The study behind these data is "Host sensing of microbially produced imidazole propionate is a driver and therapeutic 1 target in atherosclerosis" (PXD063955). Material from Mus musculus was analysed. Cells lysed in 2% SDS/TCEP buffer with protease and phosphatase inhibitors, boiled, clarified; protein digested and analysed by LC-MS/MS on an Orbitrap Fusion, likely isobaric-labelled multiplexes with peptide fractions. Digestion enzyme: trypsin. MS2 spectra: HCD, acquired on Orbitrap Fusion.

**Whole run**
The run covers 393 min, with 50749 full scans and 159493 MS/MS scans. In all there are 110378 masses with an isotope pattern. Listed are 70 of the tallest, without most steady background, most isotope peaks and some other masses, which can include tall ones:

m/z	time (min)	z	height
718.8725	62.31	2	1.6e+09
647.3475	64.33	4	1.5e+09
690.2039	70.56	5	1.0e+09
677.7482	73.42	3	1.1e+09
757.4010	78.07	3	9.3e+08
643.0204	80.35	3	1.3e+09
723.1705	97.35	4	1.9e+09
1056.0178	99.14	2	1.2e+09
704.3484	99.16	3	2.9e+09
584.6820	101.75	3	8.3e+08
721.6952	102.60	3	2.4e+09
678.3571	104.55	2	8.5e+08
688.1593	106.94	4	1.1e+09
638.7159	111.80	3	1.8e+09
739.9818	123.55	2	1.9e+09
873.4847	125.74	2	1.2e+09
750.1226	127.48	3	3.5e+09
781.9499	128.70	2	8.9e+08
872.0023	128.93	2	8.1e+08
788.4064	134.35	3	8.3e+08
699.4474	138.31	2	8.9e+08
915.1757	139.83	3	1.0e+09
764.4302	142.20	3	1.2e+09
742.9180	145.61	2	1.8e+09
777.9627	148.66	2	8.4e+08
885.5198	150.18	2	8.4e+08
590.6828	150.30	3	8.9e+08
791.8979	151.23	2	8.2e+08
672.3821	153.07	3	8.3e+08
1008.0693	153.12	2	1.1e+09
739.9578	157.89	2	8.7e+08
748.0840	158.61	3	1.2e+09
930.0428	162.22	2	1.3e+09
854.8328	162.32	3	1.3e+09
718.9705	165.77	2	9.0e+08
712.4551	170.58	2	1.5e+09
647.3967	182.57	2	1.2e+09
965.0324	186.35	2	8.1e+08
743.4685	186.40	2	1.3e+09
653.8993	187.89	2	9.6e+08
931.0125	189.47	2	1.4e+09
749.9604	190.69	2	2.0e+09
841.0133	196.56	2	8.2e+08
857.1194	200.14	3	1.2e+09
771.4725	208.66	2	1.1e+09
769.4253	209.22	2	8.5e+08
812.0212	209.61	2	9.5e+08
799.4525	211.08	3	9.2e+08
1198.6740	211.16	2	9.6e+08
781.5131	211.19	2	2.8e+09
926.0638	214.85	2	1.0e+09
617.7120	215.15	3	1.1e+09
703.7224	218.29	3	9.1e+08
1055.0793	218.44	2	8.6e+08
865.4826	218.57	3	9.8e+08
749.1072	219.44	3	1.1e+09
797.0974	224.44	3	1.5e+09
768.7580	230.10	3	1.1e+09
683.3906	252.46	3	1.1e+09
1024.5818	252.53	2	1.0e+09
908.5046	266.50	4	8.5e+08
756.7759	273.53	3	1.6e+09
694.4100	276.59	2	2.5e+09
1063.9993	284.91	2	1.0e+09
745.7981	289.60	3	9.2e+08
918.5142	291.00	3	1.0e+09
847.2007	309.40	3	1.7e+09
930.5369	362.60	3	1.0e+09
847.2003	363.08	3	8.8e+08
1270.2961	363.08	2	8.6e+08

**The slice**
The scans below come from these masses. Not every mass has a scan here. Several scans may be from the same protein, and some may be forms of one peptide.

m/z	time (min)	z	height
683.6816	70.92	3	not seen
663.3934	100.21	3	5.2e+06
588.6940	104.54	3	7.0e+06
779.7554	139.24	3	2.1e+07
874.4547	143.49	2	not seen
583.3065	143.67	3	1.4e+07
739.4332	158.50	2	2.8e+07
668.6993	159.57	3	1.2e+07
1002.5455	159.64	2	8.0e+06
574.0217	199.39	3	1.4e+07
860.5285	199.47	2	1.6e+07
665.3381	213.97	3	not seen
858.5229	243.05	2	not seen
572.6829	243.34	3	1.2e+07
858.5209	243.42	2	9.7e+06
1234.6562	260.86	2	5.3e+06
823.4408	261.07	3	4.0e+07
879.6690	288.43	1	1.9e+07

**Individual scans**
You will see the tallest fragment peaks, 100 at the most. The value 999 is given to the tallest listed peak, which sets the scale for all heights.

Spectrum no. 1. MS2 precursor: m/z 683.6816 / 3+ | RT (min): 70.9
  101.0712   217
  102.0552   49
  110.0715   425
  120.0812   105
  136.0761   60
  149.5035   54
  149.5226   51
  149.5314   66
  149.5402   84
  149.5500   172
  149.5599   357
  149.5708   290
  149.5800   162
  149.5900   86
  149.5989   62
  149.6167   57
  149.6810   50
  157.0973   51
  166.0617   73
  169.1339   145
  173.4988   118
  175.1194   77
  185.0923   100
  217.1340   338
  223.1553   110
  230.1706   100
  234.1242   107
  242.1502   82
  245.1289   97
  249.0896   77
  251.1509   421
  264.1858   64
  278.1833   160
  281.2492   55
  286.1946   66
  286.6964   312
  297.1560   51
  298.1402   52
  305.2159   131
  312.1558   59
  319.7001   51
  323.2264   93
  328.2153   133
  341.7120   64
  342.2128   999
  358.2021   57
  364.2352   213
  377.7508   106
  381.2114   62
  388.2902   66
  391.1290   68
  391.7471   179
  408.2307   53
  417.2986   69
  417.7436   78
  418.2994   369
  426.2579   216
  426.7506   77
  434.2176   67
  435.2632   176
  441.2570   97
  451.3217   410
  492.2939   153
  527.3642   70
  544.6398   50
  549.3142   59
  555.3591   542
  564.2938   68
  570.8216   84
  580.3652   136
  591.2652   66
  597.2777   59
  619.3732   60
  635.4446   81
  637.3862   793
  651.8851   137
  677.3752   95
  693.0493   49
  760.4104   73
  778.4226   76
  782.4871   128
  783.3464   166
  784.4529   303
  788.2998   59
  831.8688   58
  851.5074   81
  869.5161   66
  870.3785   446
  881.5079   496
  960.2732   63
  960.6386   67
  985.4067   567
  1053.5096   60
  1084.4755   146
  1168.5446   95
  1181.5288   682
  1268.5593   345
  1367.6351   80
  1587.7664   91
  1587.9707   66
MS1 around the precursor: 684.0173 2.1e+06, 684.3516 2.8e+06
Possible peptides:
1. LHLQGQTM[Oxidation]QDPFGEK[TMTpro]	confident, 99%
Peaks accounted for:
  637.3862 y3
  881.5079 y5
  110.0715 imm(H)
  251.1509 b2
  451.3217 y1
  784.4529 y4
  101.0712 imm(Q)
  364.2352 b3
  492.2939 b4
  580.3652 y2
  305.2159 intact tag
  223.1553 a2
  120.0812 imm(F)
  441.2570 y5++
  1168.5446 b10
  677.3752 b6
  778.4226 b7
  760.4104 b7-H2O
  391.1290 M[Oxidation]QD internal
  1053.5096 b9
  619.3732 y3-H2O
  549.3142 b5
  102.0552 imm(E)

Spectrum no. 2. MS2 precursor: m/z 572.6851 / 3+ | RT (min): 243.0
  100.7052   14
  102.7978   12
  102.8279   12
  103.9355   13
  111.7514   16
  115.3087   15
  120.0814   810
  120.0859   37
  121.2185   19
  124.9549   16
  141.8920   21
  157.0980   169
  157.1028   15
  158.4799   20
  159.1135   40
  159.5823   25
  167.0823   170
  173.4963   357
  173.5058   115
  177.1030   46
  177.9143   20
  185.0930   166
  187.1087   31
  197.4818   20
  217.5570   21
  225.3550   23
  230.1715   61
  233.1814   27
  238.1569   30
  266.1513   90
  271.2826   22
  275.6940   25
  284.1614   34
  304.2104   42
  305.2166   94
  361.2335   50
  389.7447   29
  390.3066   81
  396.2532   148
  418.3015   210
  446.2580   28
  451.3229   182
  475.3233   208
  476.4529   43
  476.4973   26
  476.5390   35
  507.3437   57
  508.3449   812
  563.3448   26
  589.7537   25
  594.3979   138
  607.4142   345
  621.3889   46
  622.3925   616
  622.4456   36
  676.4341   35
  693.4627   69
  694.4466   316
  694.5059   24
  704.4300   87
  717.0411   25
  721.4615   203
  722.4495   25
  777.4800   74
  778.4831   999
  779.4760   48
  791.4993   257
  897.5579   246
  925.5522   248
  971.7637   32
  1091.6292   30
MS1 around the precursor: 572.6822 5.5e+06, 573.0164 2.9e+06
Possible peptides:
1. [TMTpro]-IGFVGFPSVGK[TMTpro]	confident, 99%
Peaks accounted for:
  778.4831 b5
  508.3449 y2
  120.0814 imm(F)
  622.3925 b3
  607.4142 y3
  694.4466 y4
  791.4993 y5
  925.5522 b6
  897.5579 a6
  418.3015 b1
  475.3233 b2
  721.4615 b4
  451.3229 y1
  167.0823 PS-H2O internal
  157.0980 VG internal
  185.0930 PS internal
  396.2532 y5++
  594.3979 a3
  305.2166 intact tag
  266.1513 PSV-H2O internal
  390.3066 a1
  693.4627 a4
  304.2104 y3++
  159.1135 SV-CO internal
  676.4341 y4-H2O
  284.1614 PSV internal
  187.1087 SV internal
  1091.6292 b8-H2O

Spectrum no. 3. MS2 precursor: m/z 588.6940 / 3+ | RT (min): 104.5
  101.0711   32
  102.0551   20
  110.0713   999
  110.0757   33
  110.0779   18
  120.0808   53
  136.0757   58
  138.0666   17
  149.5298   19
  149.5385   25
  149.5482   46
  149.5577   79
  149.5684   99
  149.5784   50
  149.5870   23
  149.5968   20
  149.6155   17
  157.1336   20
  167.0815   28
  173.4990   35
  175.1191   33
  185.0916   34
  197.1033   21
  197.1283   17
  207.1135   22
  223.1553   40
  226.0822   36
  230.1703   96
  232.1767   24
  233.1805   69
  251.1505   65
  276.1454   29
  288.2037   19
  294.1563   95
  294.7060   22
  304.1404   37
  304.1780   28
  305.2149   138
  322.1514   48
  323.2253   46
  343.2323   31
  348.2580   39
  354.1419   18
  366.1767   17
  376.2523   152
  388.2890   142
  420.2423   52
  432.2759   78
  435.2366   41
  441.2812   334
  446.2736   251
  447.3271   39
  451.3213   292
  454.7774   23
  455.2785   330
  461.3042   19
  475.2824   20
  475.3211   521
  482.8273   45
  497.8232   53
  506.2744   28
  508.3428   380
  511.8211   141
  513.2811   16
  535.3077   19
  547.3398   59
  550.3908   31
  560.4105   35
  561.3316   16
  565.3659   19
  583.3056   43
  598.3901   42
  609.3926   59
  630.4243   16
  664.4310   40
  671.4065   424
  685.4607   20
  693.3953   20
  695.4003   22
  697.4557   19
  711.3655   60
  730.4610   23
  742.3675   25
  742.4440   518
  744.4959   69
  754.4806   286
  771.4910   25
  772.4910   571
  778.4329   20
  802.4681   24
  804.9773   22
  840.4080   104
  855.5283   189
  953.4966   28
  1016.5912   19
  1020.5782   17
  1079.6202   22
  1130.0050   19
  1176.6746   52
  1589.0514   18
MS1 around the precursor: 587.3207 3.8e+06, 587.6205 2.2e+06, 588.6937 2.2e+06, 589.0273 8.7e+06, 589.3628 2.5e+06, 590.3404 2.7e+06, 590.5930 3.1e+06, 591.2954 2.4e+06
Possible peptides:
1. [TMTpro]-AVIPSHLAYGK[TMTpro]	confident, 99%
Peaks accounted for:
  110.0713 imm(H)
  772.4910 b5
  475.3211 b2
  742.4440 y4
  671.4065 y3
  508.3428 y2
  455.2785 b6++
  451.3213 y1
  754.4806 b5-H2O
  446.2736 b6-H2O++
  855.5283 y5
  376.2523 b1
  511.8211 b7++
  305.2149 intact tag
  744.4959 a5
  251.1505 HL internal
  547.3398 b8++
  136.0757 imm(Y)
  1176.6746 y8
  322.1514 PSH internal
  435.2366 IPSH internal
  223.1553 HL-CO internal
  348.2580 a1
  447.3271 a2
  304.1404 PSH-H2O internal
  560.4105 a3
  185.0916 PS internal
  506.2744 PSHLA internal
  167.0815 PS-H2O internal
  1079.6202 y7
  685.4607 b4

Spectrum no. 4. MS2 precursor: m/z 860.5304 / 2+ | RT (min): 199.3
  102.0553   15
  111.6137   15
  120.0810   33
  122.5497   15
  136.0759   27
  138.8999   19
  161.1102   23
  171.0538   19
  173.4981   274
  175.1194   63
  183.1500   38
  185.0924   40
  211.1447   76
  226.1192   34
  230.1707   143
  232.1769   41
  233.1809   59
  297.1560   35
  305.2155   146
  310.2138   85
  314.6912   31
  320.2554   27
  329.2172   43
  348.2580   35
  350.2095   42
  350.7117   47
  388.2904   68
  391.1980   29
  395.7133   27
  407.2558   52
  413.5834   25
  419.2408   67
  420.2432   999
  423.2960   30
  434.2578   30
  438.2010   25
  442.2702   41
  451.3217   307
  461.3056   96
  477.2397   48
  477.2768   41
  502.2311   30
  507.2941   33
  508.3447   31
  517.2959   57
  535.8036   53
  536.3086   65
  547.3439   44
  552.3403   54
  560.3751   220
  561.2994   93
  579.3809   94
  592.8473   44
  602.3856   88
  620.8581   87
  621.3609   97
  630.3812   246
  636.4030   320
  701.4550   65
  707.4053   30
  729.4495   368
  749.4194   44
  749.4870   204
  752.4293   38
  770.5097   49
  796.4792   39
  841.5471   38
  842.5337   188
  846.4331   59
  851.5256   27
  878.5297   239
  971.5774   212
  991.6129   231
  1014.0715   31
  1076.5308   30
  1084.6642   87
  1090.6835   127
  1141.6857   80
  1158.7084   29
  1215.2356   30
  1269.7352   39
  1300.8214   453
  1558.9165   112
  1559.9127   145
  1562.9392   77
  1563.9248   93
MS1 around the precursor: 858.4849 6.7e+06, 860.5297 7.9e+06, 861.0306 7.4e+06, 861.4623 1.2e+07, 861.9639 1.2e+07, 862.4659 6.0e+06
Possible peptides:
1. [TMTpro]-DPLVIELGQK[TMTpro]	confident, 99%
Peaks accounted for:
  420.2432 b1
  1300.8214 y9
  729.4495 b4
  636.4030 y3
  451.3217 y1
  630.3812 b3
  878.5297 y5
  991.6129 y6
  971.5774 b6
  749.4870 y4
  842.5337 b5
  305.2155 intact tag
  1090.6835 y7
  579.3809 y2
  602.3856 y8++
  1084.6642 b7
  310.2138 PLV internal
  1141.6857 b8
  211.1447 PL internal
  701.4550 a4
  517.2959 b2
  552.3403 PLVIE internal
  1269.7352 b9
  183.1500 PL-CO internal
  423.2960 PLVI internal
  851.5256 precursor-H2O++
  102.0553 imm(E)

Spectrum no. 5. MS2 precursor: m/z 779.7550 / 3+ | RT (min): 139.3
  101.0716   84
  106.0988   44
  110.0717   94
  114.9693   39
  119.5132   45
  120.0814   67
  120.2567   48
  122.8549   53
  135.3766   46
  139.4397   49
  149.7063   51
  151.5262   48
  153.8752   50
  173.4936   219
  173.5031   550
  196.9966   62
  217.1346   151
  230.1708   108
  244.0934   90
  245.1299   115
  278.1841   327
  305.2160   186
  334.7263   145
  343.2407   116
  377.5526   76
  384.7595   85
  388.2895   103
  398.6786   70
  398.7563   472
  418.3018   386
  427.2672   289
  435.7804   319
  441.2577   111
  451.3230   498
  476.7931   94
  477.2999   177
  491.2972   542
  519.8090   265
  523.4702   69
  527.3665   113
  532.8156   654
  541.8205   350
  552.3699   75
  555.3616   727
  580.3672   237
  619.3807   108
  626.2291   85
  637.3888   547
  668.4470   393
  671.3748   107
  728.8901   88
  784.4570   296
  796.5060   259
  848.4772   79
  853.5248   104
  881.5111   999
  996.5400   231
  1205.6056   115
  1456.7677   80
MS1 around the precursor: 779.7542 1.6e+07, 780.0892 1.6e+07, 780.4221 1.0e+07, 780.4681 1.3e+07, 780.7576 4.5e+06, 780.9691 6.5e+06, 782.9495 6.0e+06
Relative to scan 1, the neutral mass is about 288.22 Da heavier. The peaks in common include that scan's y1, y2, y3, y4, y5 and y5++. Moved by the same mass: scan 1's b10 to 1456.7677.
Possible peptides:
1. [TMTpro]-LHLQGQTMQDPFGEK[TMTpro]	confident, 99%
Peaks accounted for:
  881.5111 y5
  555.3616 b2
  532.8156 b7-H2O++
  637.3888 y3
  491.2972 b6++
  451.3230 y1
  398.7563 b4++
  668.4470 b3
  418.3018 b1
  541.8205 b7++
  278.1841 b2++
  784.4570 y4
  427.2672 b5++
  796.5060 b4
  580.3672 y2
  996.5400 y6
  305.2160 intact tag
  217.1346 PF-CO internal
  334.7263 b3++
  245.1299 PF internal
  527.3665 a2
  441.2577 y5++
  619.3807 y3-H2O
  671.3748 b9++
  853.5248 b5
  110.0717 imm(H)
  244.0934 QD internal
  728.8901 b10++
  101.0716 imm(Q)
  1456.7677 b10
  120.0814 imm(F)

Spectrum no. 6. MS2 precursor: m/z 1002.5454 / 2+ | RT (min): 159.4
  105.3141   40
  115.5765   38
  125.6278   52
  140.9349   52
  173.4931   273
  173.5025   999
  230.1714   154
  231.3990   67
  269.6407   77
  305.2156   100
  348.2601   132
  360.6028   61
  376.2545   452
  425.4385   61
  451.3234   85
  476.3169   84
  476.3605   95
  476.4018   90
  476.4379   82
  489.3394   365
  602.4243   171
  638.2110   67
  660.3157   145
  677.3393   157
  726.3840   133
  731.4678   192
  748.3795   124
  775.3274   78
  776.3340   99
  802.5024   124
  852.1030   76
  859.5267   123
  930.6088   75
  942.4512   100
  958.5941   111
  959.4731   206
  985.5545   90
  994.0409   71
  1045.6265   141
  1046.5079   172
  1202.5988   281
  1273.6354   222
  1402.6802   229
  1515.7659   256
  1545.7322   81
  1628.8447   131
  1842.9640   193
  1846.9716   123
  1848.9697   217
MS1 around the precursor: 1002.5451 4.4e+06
Possible peptides:
1. [TMTpro]-ALLEAGVSPNAPNSFGR	confident, 99%
Peaks accounted for:
  376.2545 b1
  489.3394 b2
  1202.5988 y12
  1515.7659 y15
  1402.6802 y14
  1273.6354 y13
  959.4731 y9
  731.4678 b4
  1046.5079 y10
  602.4243 b3
  677.3393 y6
  660.3157 y6-NH3
  1045.6265 b8
  348.2601 a1
  1628.8447 y16
  748.3795 y7
  802.5024 b5
  859.5267 b6
  958.5941 b7
  305.2156 intact tag
  942.4512 y9-NH3
  994.0409 precursor-NH3++

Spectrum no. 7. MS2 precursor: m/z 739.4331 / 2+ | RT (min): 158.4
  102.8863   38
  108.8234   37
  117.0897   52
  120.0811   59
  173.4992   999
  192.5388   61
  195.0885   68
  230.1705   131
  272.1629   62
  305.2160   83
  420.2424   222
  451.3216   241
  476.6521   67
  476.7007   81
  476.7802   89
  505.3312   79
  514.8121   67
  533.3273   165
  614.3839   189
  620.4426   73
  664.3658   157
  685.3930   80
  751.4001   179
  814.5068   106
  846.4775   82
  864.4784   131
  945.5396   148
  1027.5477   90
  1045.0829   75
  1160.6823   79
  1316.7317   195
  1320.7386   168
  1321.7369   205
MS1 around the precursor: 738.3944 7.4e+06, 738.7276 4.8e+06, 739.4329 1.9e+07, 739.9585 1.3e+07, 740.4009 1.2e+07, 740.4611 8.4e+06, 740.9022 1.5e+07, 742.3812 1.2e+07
Possible peptides:
1. [TMTpro]-DIMSIYK[TMTpro]	confident, 99%
Peaks accounted for:
  451.3216 y1
  420.2424 b1
  614.3839 y2
  751.4001 b4
  533.3273 b2
  664.3658 b3
  945.5396 y5
  864.4784 b5
  814.5068 y4
  1027.5477 b6
  305.2160 intact tag
  846.4775 b5-H2O
  505.3312 a2

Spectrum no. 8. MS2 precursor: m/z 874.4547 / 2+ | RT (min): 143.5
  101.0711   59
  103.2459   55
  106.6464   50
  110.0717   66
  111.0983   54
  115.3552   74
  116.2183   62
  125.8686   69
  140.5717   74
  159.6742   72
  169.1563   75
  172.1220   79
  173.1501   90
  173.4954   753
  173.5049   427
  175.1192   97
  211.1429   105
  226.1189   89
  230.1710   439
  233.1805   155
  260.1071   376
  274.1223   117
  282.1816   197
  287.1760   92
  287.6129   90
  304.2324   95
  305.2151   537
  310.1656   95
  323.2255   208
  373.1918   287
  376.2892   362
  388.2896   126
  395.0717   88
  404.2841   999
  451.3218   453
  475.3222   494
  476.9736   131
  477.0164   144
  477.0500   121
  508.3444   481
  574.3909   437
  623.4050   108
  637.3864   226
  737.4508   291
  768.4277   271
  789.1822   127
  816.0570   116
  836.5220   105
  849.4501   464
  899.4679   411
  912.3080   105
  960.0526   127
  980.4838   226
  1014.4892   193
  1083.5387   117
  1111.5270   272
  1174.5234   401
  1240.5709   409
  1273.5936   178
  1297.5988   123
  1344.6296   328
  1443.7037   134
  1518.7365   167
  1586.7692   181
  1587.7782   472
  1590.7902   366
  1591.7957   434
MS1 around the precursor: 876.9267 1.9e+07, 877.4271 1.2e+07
Possible peptides:
1. [TMTpro]-VAVC[Carbamidomethyl]DMMEGK[TMTpro]	confident, 99%
Peaks accounted for:
  404.2841 b1
  305.2151 intact tag
  475.3222 b2
  508.3444 y2
  849.4501 b5
  451.3218 y1
  574.3909 b3
  899.4679 y5
  1240.5709 b8
  1174.5234 y7
  260.1071 VC[Carbamidomethyl] internal
  376.2892 a1
  1344.6296 y9
  1111.5270 b7
  768.4277 y4
  637.3864 y3
  980.4838 b6
  1014.4892 y6
  1273.5936 y8
  1297.5988 b9
  1083.5387 a7

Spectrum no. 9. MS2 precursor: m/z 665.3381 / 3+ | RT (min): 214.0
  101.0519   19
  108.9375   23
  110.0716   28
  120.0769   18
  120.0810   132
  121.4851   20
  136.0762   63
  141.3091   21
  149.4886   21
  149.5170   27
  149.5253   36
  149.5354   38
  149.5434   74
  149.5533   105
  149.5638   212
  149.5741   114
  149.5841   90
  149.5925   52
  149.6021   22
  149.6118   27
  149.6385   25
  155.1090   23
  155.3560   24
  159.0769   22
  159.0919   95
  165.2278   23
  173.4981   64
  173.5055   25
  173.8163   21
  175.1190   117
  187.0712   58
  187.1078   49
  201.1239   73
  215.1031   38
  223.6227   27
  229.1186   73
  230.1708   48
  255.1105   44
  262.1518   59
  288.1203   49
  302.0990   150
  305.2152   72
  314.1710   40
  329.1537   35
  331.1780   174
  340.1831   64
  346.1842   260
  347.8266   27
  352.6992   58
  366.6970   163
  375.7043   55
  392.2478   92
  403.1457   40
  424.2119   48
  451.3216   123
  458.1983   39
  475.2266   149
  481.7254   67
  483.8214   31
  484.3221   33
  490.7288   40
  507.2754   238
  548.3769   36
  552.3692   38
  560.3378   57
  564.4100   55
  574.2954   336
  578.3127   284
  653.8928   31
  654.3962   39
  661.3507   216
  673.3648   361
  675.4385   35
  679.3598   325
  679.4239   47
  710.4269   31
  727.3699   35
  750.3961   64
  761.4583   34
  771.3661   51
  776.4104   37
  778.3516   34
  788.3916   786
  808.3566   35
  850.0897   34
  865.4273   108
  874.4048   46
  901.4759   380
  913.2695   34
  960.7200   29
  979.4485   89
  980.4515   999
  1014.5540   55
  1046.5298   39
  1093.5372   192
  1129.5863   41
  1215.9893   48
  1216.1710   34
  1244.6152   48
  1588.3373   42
Possible peptides:
1. [TMTpro]-SDATADDLIDVVEGNR	confident, 99%
Peaks accounted for:
  980.4515 b7
  788.3916 y7
  901.4759 y8
  673.3648 y6
  574.2954 y5
  679.3598 b4
  578.3127 b3
  346.1842 y3
  507.2754 b2
  661.3507 b4-H2O
  1093.5372 b8
  302.0990 ADD internal
  475.2266 y4
  175.1190 y1
  865.4273 b6
  392.2478 b1
  229.1186 DL internal
  201.1239 DL-CO internal
  305.2152 intact tag
  750.3961 b5
  187.0712 DA internal
  1014.5540 y9
  771.3661 y7-NH3
  288.1203 DAT internal
  187.1078 DV-CO internal
  1244.6152 y11
  1129.5863 y10
  403.1457 TADD internal
  314.1710 DVV internal
  458.1983 y4-NH3
  215.1031 DV internal
  329.1537 y3-NH3
  159.0769 DA-CO internal

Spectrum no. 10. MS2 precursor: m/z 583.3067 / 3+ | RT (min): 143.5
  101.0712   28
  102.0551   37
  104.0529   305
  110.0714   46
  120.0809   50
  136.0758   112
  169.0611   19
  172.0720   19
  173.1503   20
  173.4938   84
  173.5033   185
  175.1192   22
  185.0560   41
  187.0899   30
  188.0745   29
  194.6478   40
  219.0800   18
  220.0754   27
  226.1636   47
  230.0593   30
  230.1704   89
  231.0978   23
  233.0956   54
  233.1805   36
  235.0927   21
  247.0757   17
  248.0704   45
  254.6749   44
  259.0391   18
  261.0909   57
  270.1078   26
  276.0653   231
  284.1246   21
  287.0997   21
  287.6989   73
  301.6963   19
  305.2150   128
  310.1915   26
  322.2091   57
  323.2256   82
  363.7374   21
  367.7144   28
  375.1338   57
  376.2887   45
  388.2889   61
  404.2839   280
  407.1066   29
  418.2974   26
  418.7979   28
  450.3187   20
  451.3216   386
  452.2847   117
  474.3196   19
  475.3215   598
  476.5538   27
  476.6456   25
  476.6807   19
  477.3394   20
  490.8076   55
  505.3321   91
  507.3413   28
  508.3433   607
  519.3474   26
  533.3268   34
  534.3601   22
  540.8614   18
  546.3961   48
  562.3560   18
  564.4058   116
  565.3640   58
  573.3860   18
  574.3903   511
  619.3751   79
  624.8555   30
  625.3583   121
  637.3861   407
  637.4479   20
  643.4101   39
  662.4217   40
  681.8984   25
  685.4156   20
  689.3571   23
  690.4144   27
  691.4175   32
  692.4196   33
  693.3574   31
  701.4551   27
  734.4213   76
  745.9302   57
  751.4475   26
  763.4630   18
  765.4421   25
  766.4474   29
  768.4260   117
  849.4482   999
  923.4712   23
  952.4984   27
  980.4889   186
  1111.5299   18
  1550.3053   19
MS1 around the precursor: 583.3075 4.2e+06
The same neutral mass as scan 8, in a different charge state and at about the same time. Recurring here: scan 8's b3, b5, b6, b7, y1, y2, y3 and y4.
Possible peptides:
1. [TMTpro]-VAVC[Carbamidomethyl]DMMEGK[TMTpro]	confident, 99%
Peaks accounted for:
  849.4482 b5
  508.3433 y2
  475.3215 b2
  574.3903 b3
  637.3861 y3
  451.3216 y1
  104.0529 imm(M)
  404.2839 b1
  276.0653 C[Carbamidomethyl]D internal
  980.4889 b6
  305.2150 intact tag
  768.4260 y4
  619.3751 y3-H2O
  734.4213 b4
  261.0909 ME internal
  375.1338 VC[Carbamidomethyl]D internal
  233.0956 ME-CO internal
  546.3961 a3
  226.1636 y1++
  376.2887 a1
  248.0704 C[Carbamidomethyl]D-CO internal
  254.6749 y2++
  102.0551 imm(E)
  407.1066 C[Carbamidomethyl]DM internal
  952.4984 a6
  310.1915 y3-H2O++
  1111.5299 b7
  219.0800 DM-CO internal
  247.0757 DM internal

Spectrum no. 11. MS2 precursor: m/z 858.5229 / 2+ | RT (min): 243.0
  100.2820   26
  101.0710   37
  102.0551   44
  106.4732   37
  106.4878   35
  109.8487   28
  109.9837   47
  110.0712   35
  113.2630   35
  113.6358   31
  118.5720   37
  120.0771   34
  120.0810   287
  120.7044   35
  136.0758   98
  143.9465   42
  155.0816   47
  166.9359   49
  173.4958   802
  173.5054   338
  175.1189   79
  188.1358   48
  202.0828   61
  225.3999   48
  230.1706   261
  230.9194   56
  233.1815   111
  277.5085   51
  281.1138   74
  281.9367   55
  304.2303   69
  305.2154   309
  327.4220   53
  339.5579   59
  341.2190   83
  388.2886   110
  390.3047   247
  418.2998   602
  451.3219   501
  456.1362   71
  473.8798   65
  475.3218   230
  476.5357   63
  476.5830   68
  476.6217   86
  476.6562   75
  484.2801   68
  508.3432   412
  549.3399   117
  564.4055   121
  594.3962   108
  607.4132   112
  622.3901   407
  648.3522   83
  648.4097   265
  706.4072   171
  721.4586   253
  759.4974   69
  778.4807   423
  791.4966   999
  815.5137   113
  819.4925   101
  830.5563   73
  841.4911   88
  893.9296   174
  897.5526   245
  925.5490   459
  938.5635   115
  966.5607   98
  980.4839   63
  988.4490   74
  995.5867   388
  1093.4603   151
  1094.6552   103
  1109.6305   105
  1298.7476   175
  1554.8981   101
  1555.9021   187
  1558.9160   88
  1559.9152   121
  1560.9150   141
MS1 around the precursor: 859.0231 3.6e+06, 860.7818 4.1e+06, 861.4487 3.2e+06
Same neutral mass as scan 2, in a different charge state and at about the same time. The peaks in common include that scan's b3, b4, b5, b6, y1, y2, y3 and y5.
Possible peptides:
1. [TMTpro]-IGFVGFPSVGK[TMTpro]	confident, 99%
Peaks accounted for:
  791.4966 y5
  418.2998 b1
  451.3219 y1
  925.5490 b6
  778.4807 b5
  508.3432 y2
  622.3901 b3
  995.5867 y7
  305.2154 intact tag
  120.0810 imm(F)
  721.4586 b4
  390.3047 a1
  897.5526 a6
  475.3218 b2
  1298.7476 y10
  938.5635 y6
  607.4132 y3
  594.3962 a3
  1109.6305 b8
  1094.6552 y8

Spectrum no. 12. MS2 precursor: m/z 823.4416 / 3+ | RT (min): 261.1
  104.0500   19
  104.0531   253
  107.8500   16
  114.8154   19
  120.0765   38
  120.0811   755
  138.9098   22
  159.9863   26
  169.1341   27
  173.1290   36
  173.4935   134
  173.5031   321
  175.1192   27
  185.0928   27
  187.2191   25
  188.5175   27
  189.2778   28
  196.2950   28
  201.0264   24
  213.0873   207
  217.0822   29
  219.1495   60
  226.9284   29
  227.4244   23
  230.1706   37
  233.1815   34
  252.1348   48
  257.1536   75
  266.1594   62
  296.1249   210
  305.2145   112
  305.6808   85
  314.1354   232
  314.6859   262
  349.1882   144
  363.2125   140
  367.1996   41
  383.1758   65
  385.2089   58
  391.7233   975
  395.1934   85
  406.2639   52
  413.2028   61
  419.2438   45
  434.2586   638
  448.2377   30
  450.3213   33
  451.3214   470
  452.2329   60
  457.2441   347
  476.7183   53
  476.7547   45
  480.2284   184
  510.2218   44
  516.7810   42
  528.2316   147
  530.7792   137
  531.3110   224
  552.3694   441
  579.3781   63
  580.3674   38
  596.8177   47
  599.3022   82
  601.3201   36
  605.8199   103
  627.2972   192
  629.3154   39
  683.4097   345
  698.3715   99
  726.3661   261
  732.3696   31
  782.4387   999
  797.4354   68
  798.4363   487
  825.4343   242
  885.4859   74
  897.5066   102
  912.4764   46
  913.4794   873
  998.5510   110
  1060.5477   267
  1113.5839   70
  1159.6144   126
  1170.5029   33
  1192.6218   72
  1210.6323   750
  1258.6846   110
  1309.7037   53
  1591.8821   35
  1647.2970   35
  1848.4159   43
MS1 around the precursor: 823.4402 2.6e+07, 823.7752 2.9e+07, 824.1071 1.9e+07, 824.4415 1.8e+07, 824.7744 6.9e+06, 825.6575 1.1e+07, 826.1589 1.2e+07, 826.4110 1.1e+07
Possible peptides:
1. [TMTpro]-EPPPGMFVVPDTVDMTK[TMTpro]	confident, 99%
Peaks accounted for:
  782.4387 b5
  913.4794 b6
  120.0811 imm(F)
  1210.6323 y8
  434.2586 b1
  798.4363 y4
  451.3214 y1
  552.3694 y2
  683.4097 y3
  1060.5477 b7
  104.0531 imm(M)
  314.1354 PDT internal
  531.3110 b2
  296.1249 PDT-H2O internal
  213.0873 PD internal
  627.2972 PPPGMF internal
  480.2284 PPPGM internal
  528.2316 PDTVD internal
  349.1882 PPPG internal
  1159.6144 b8
  305.2145 intact tag
  1258.6846 b9
  998.5510 y6
  605.8199 y8++
  897.5066 y5
  885.4859 a6
  1192.6218 y8-H2O
  1113.5839 y7
  383.1758 PPGM internal
  413.2028 VPDT internal
  1309.7037 y9
  406.2639 a1
  252.1348 PPG internal
  596.8177 y8-H2O++
  912.4764 y14-NH3++
  629.3154 PPGMFV internal
  217.0822 DT internal
  185.0928 PD-CO internal

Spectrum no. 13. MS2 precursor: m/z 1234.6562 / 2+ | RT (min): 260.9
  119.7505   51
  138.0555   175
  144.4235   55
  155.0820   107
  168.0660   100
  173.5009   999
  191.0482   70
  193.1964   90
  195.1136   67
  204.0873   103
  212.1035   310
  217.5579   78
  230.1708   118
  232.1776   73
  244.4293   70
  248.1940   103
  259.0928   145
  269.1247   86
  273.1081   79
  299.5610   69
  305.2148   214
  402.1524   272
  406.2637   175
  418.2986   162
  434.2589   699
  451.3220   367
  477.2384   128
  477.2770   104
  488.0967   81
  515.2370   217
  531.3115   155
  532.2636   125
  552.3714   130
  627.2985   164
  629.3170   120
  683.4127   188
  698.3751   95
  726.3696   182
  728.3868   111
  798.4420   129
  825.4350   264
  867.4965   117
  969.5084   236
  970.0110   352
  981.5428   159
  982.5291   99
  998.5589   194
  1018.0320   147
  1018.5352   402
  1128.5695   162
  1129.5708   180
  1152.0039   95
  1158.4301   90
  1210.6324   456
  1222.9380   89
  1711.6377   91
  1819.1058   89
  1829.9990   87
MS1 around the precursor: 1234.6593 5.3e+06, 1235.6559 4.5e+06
The same neutral mass as scan 12, at another charge and at about the same time. The peaks in common include that scan's b1, b2, y1, y2, y3, y4, y6 and y8.
Possible peptides:
1. [TMTpro]-EPPPGMFVVPDTVDMTK[TMTpro]	confident, 99%
Peaks accounted for:
  434.2589 b1
  1210.6324 y8
  451.3220 y1
  970.0110 y15++ M+1
  969.5084 y15++
  305.2148 intact tag
  998.5589 y6
  683.4127 y3
  406.2637 a1
  627.2985 PPPGMF internal
  981.5428 y6-NH3
  531.3115 b2
  1018.0320 y16++
  552.3714 y2
  798.4420 y4
  532.2636 PGMFV internal
  629.3170 PPGMFV internal

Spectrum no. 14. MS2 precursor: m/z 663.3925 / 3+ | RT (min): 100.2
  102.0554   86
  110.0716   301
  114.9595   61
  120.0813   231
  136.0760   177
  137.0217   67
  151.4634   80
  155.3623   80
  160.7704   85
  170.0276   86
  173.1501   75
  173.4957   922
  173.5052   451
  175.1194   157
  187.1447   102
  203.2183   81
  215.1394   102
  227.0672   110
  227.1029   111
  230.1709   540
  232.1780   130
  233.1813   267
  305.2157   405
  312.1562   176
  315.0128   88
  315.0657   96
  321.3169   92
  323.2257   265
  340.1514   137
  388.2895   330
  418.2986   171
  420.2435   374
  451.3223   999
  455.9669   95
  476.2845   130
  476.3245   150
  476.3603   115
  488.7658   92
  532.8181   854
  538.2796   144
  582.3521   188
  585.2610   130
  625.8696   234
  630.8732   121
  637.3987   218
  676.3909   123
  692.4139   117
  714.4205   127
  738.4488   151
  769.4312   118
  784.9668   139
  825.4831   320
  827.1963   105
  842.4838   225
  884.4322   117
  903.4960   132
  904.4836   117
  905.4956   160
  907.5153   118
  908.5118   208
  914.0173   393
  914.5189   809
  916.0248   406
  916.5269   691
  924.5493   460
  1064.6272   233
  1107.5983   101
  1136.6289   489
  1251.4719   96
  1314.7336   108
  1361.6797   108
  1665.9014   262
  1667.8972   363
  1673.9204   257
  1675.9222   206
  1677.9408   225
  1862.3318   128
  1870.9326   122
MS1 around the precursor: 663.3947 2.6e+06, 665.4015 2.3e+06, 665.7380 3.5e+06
Possible peptides:
1. [TMTpro]-DK[TMTpro]PDVSTWK[TMTpro]	confident, 99%
Peaks accounted for:
  451.3223 y1
  532.8181 b4++
  1136.6289 y7
  924.5493 y5
  305.2157 intact tag
  420.2435 b1
  825.4831 y4
  625.8696 b6++
  1064.6272 b4
  637.3987 y2
  582.3521 b5++
  312.1562 PDV internal
  738.4488 y3
  784.9668 y8++
  676.3909 b7++
  769.4312 b8++
  907.5153 y5-NH3

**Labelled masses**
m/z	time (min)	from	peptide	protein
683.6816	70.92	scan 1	LHLQGQTM[Oxidation]QDPFGEK[TMTpro]	Ube2z
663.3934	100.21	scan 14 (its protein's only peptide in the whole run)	[TMTpro]-DK[TMTpro]PDVSTWK[TMTpro]	Irf3 (rests on one peptide)
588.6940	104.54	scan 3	[TMTpro]-AVIPSHLAYGK[TMTpro]	Fkbp11
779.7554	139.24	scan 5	[TMTpro]-LHLQGQTMQDPFGEK[TMTpro]	Ube2z
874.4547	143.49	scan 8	[TMTpro]-VAVC[Carbamidomethyl]DMMEGK[TMTpro]	Ube2z
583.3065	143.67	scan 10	[TMTpro]-VAVC[Carbamidomethyl]DMMEGK[TMTpro]	Ube2z
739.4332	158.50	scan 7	[TMTpro]-DIMSIYK[TMTpro]	Ube2z
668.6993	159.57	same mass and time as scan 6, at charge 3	[TMTpro]-ALLEAGVSPNAPNSFGR	Cdkn2a
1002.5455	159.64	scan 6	[TMTpro]-ALLEAGVSPNAPNSFGR	Cdkn2a
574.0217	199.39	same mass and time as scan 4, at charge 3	[TMTpro]-DPLVIELGQK[TMTpro]	Fkbp11
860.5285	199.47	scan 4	[TMTpro]-DPLVIELGQK[TMTpro]	Fkbp11
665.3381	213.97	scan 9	[TMTpro]-SDATADDLIDVVEGNR	Drg1
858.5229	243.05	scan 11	[TMTpro]-IGFVGFPSVGK[TMTpro]	Drg1
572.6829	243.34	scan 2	[TMTpro]-IGFVGFPSVGK[TMTpro]	Drg1
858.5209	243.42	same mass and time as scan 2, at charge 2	[TMTpro]-IGFVGFPSVGK[TMTpro]	Drg1
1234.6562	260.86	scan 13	[TMTpro]-EPPPGMFVVPDTVDMTK[TMTpro]	Ube2z
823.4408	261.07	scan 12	[TMTpro]-EPPPGMFVVPDTVDMTK[TMTpro]	Ube2z
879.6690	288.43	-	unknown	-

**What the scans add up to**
- Scans 1, 5, 7, 8, 10, 12 and 13: 4 peptides of Ubiquitin-conjugating enzyme E2 Z (Ube2z, Q3UE37). These scans cover residues 109-132, 253-262 and 292-306 of its 356 residues.
- Scans 2, 9 and 11: 2 peptides of Developmentally-regulated GTP-binding protein 1 (Drg1, P32233). These scans cover residues 67-77 and 223-238 of its 367 residues.
- Scans 3 and 4: 2 peptides of Peptidyl-prolyl cis-trans isomerase FKBP11 (Fkbp11, Q9D1M7). These scans cover residues 81-90 and 111-121 of its 201 residues.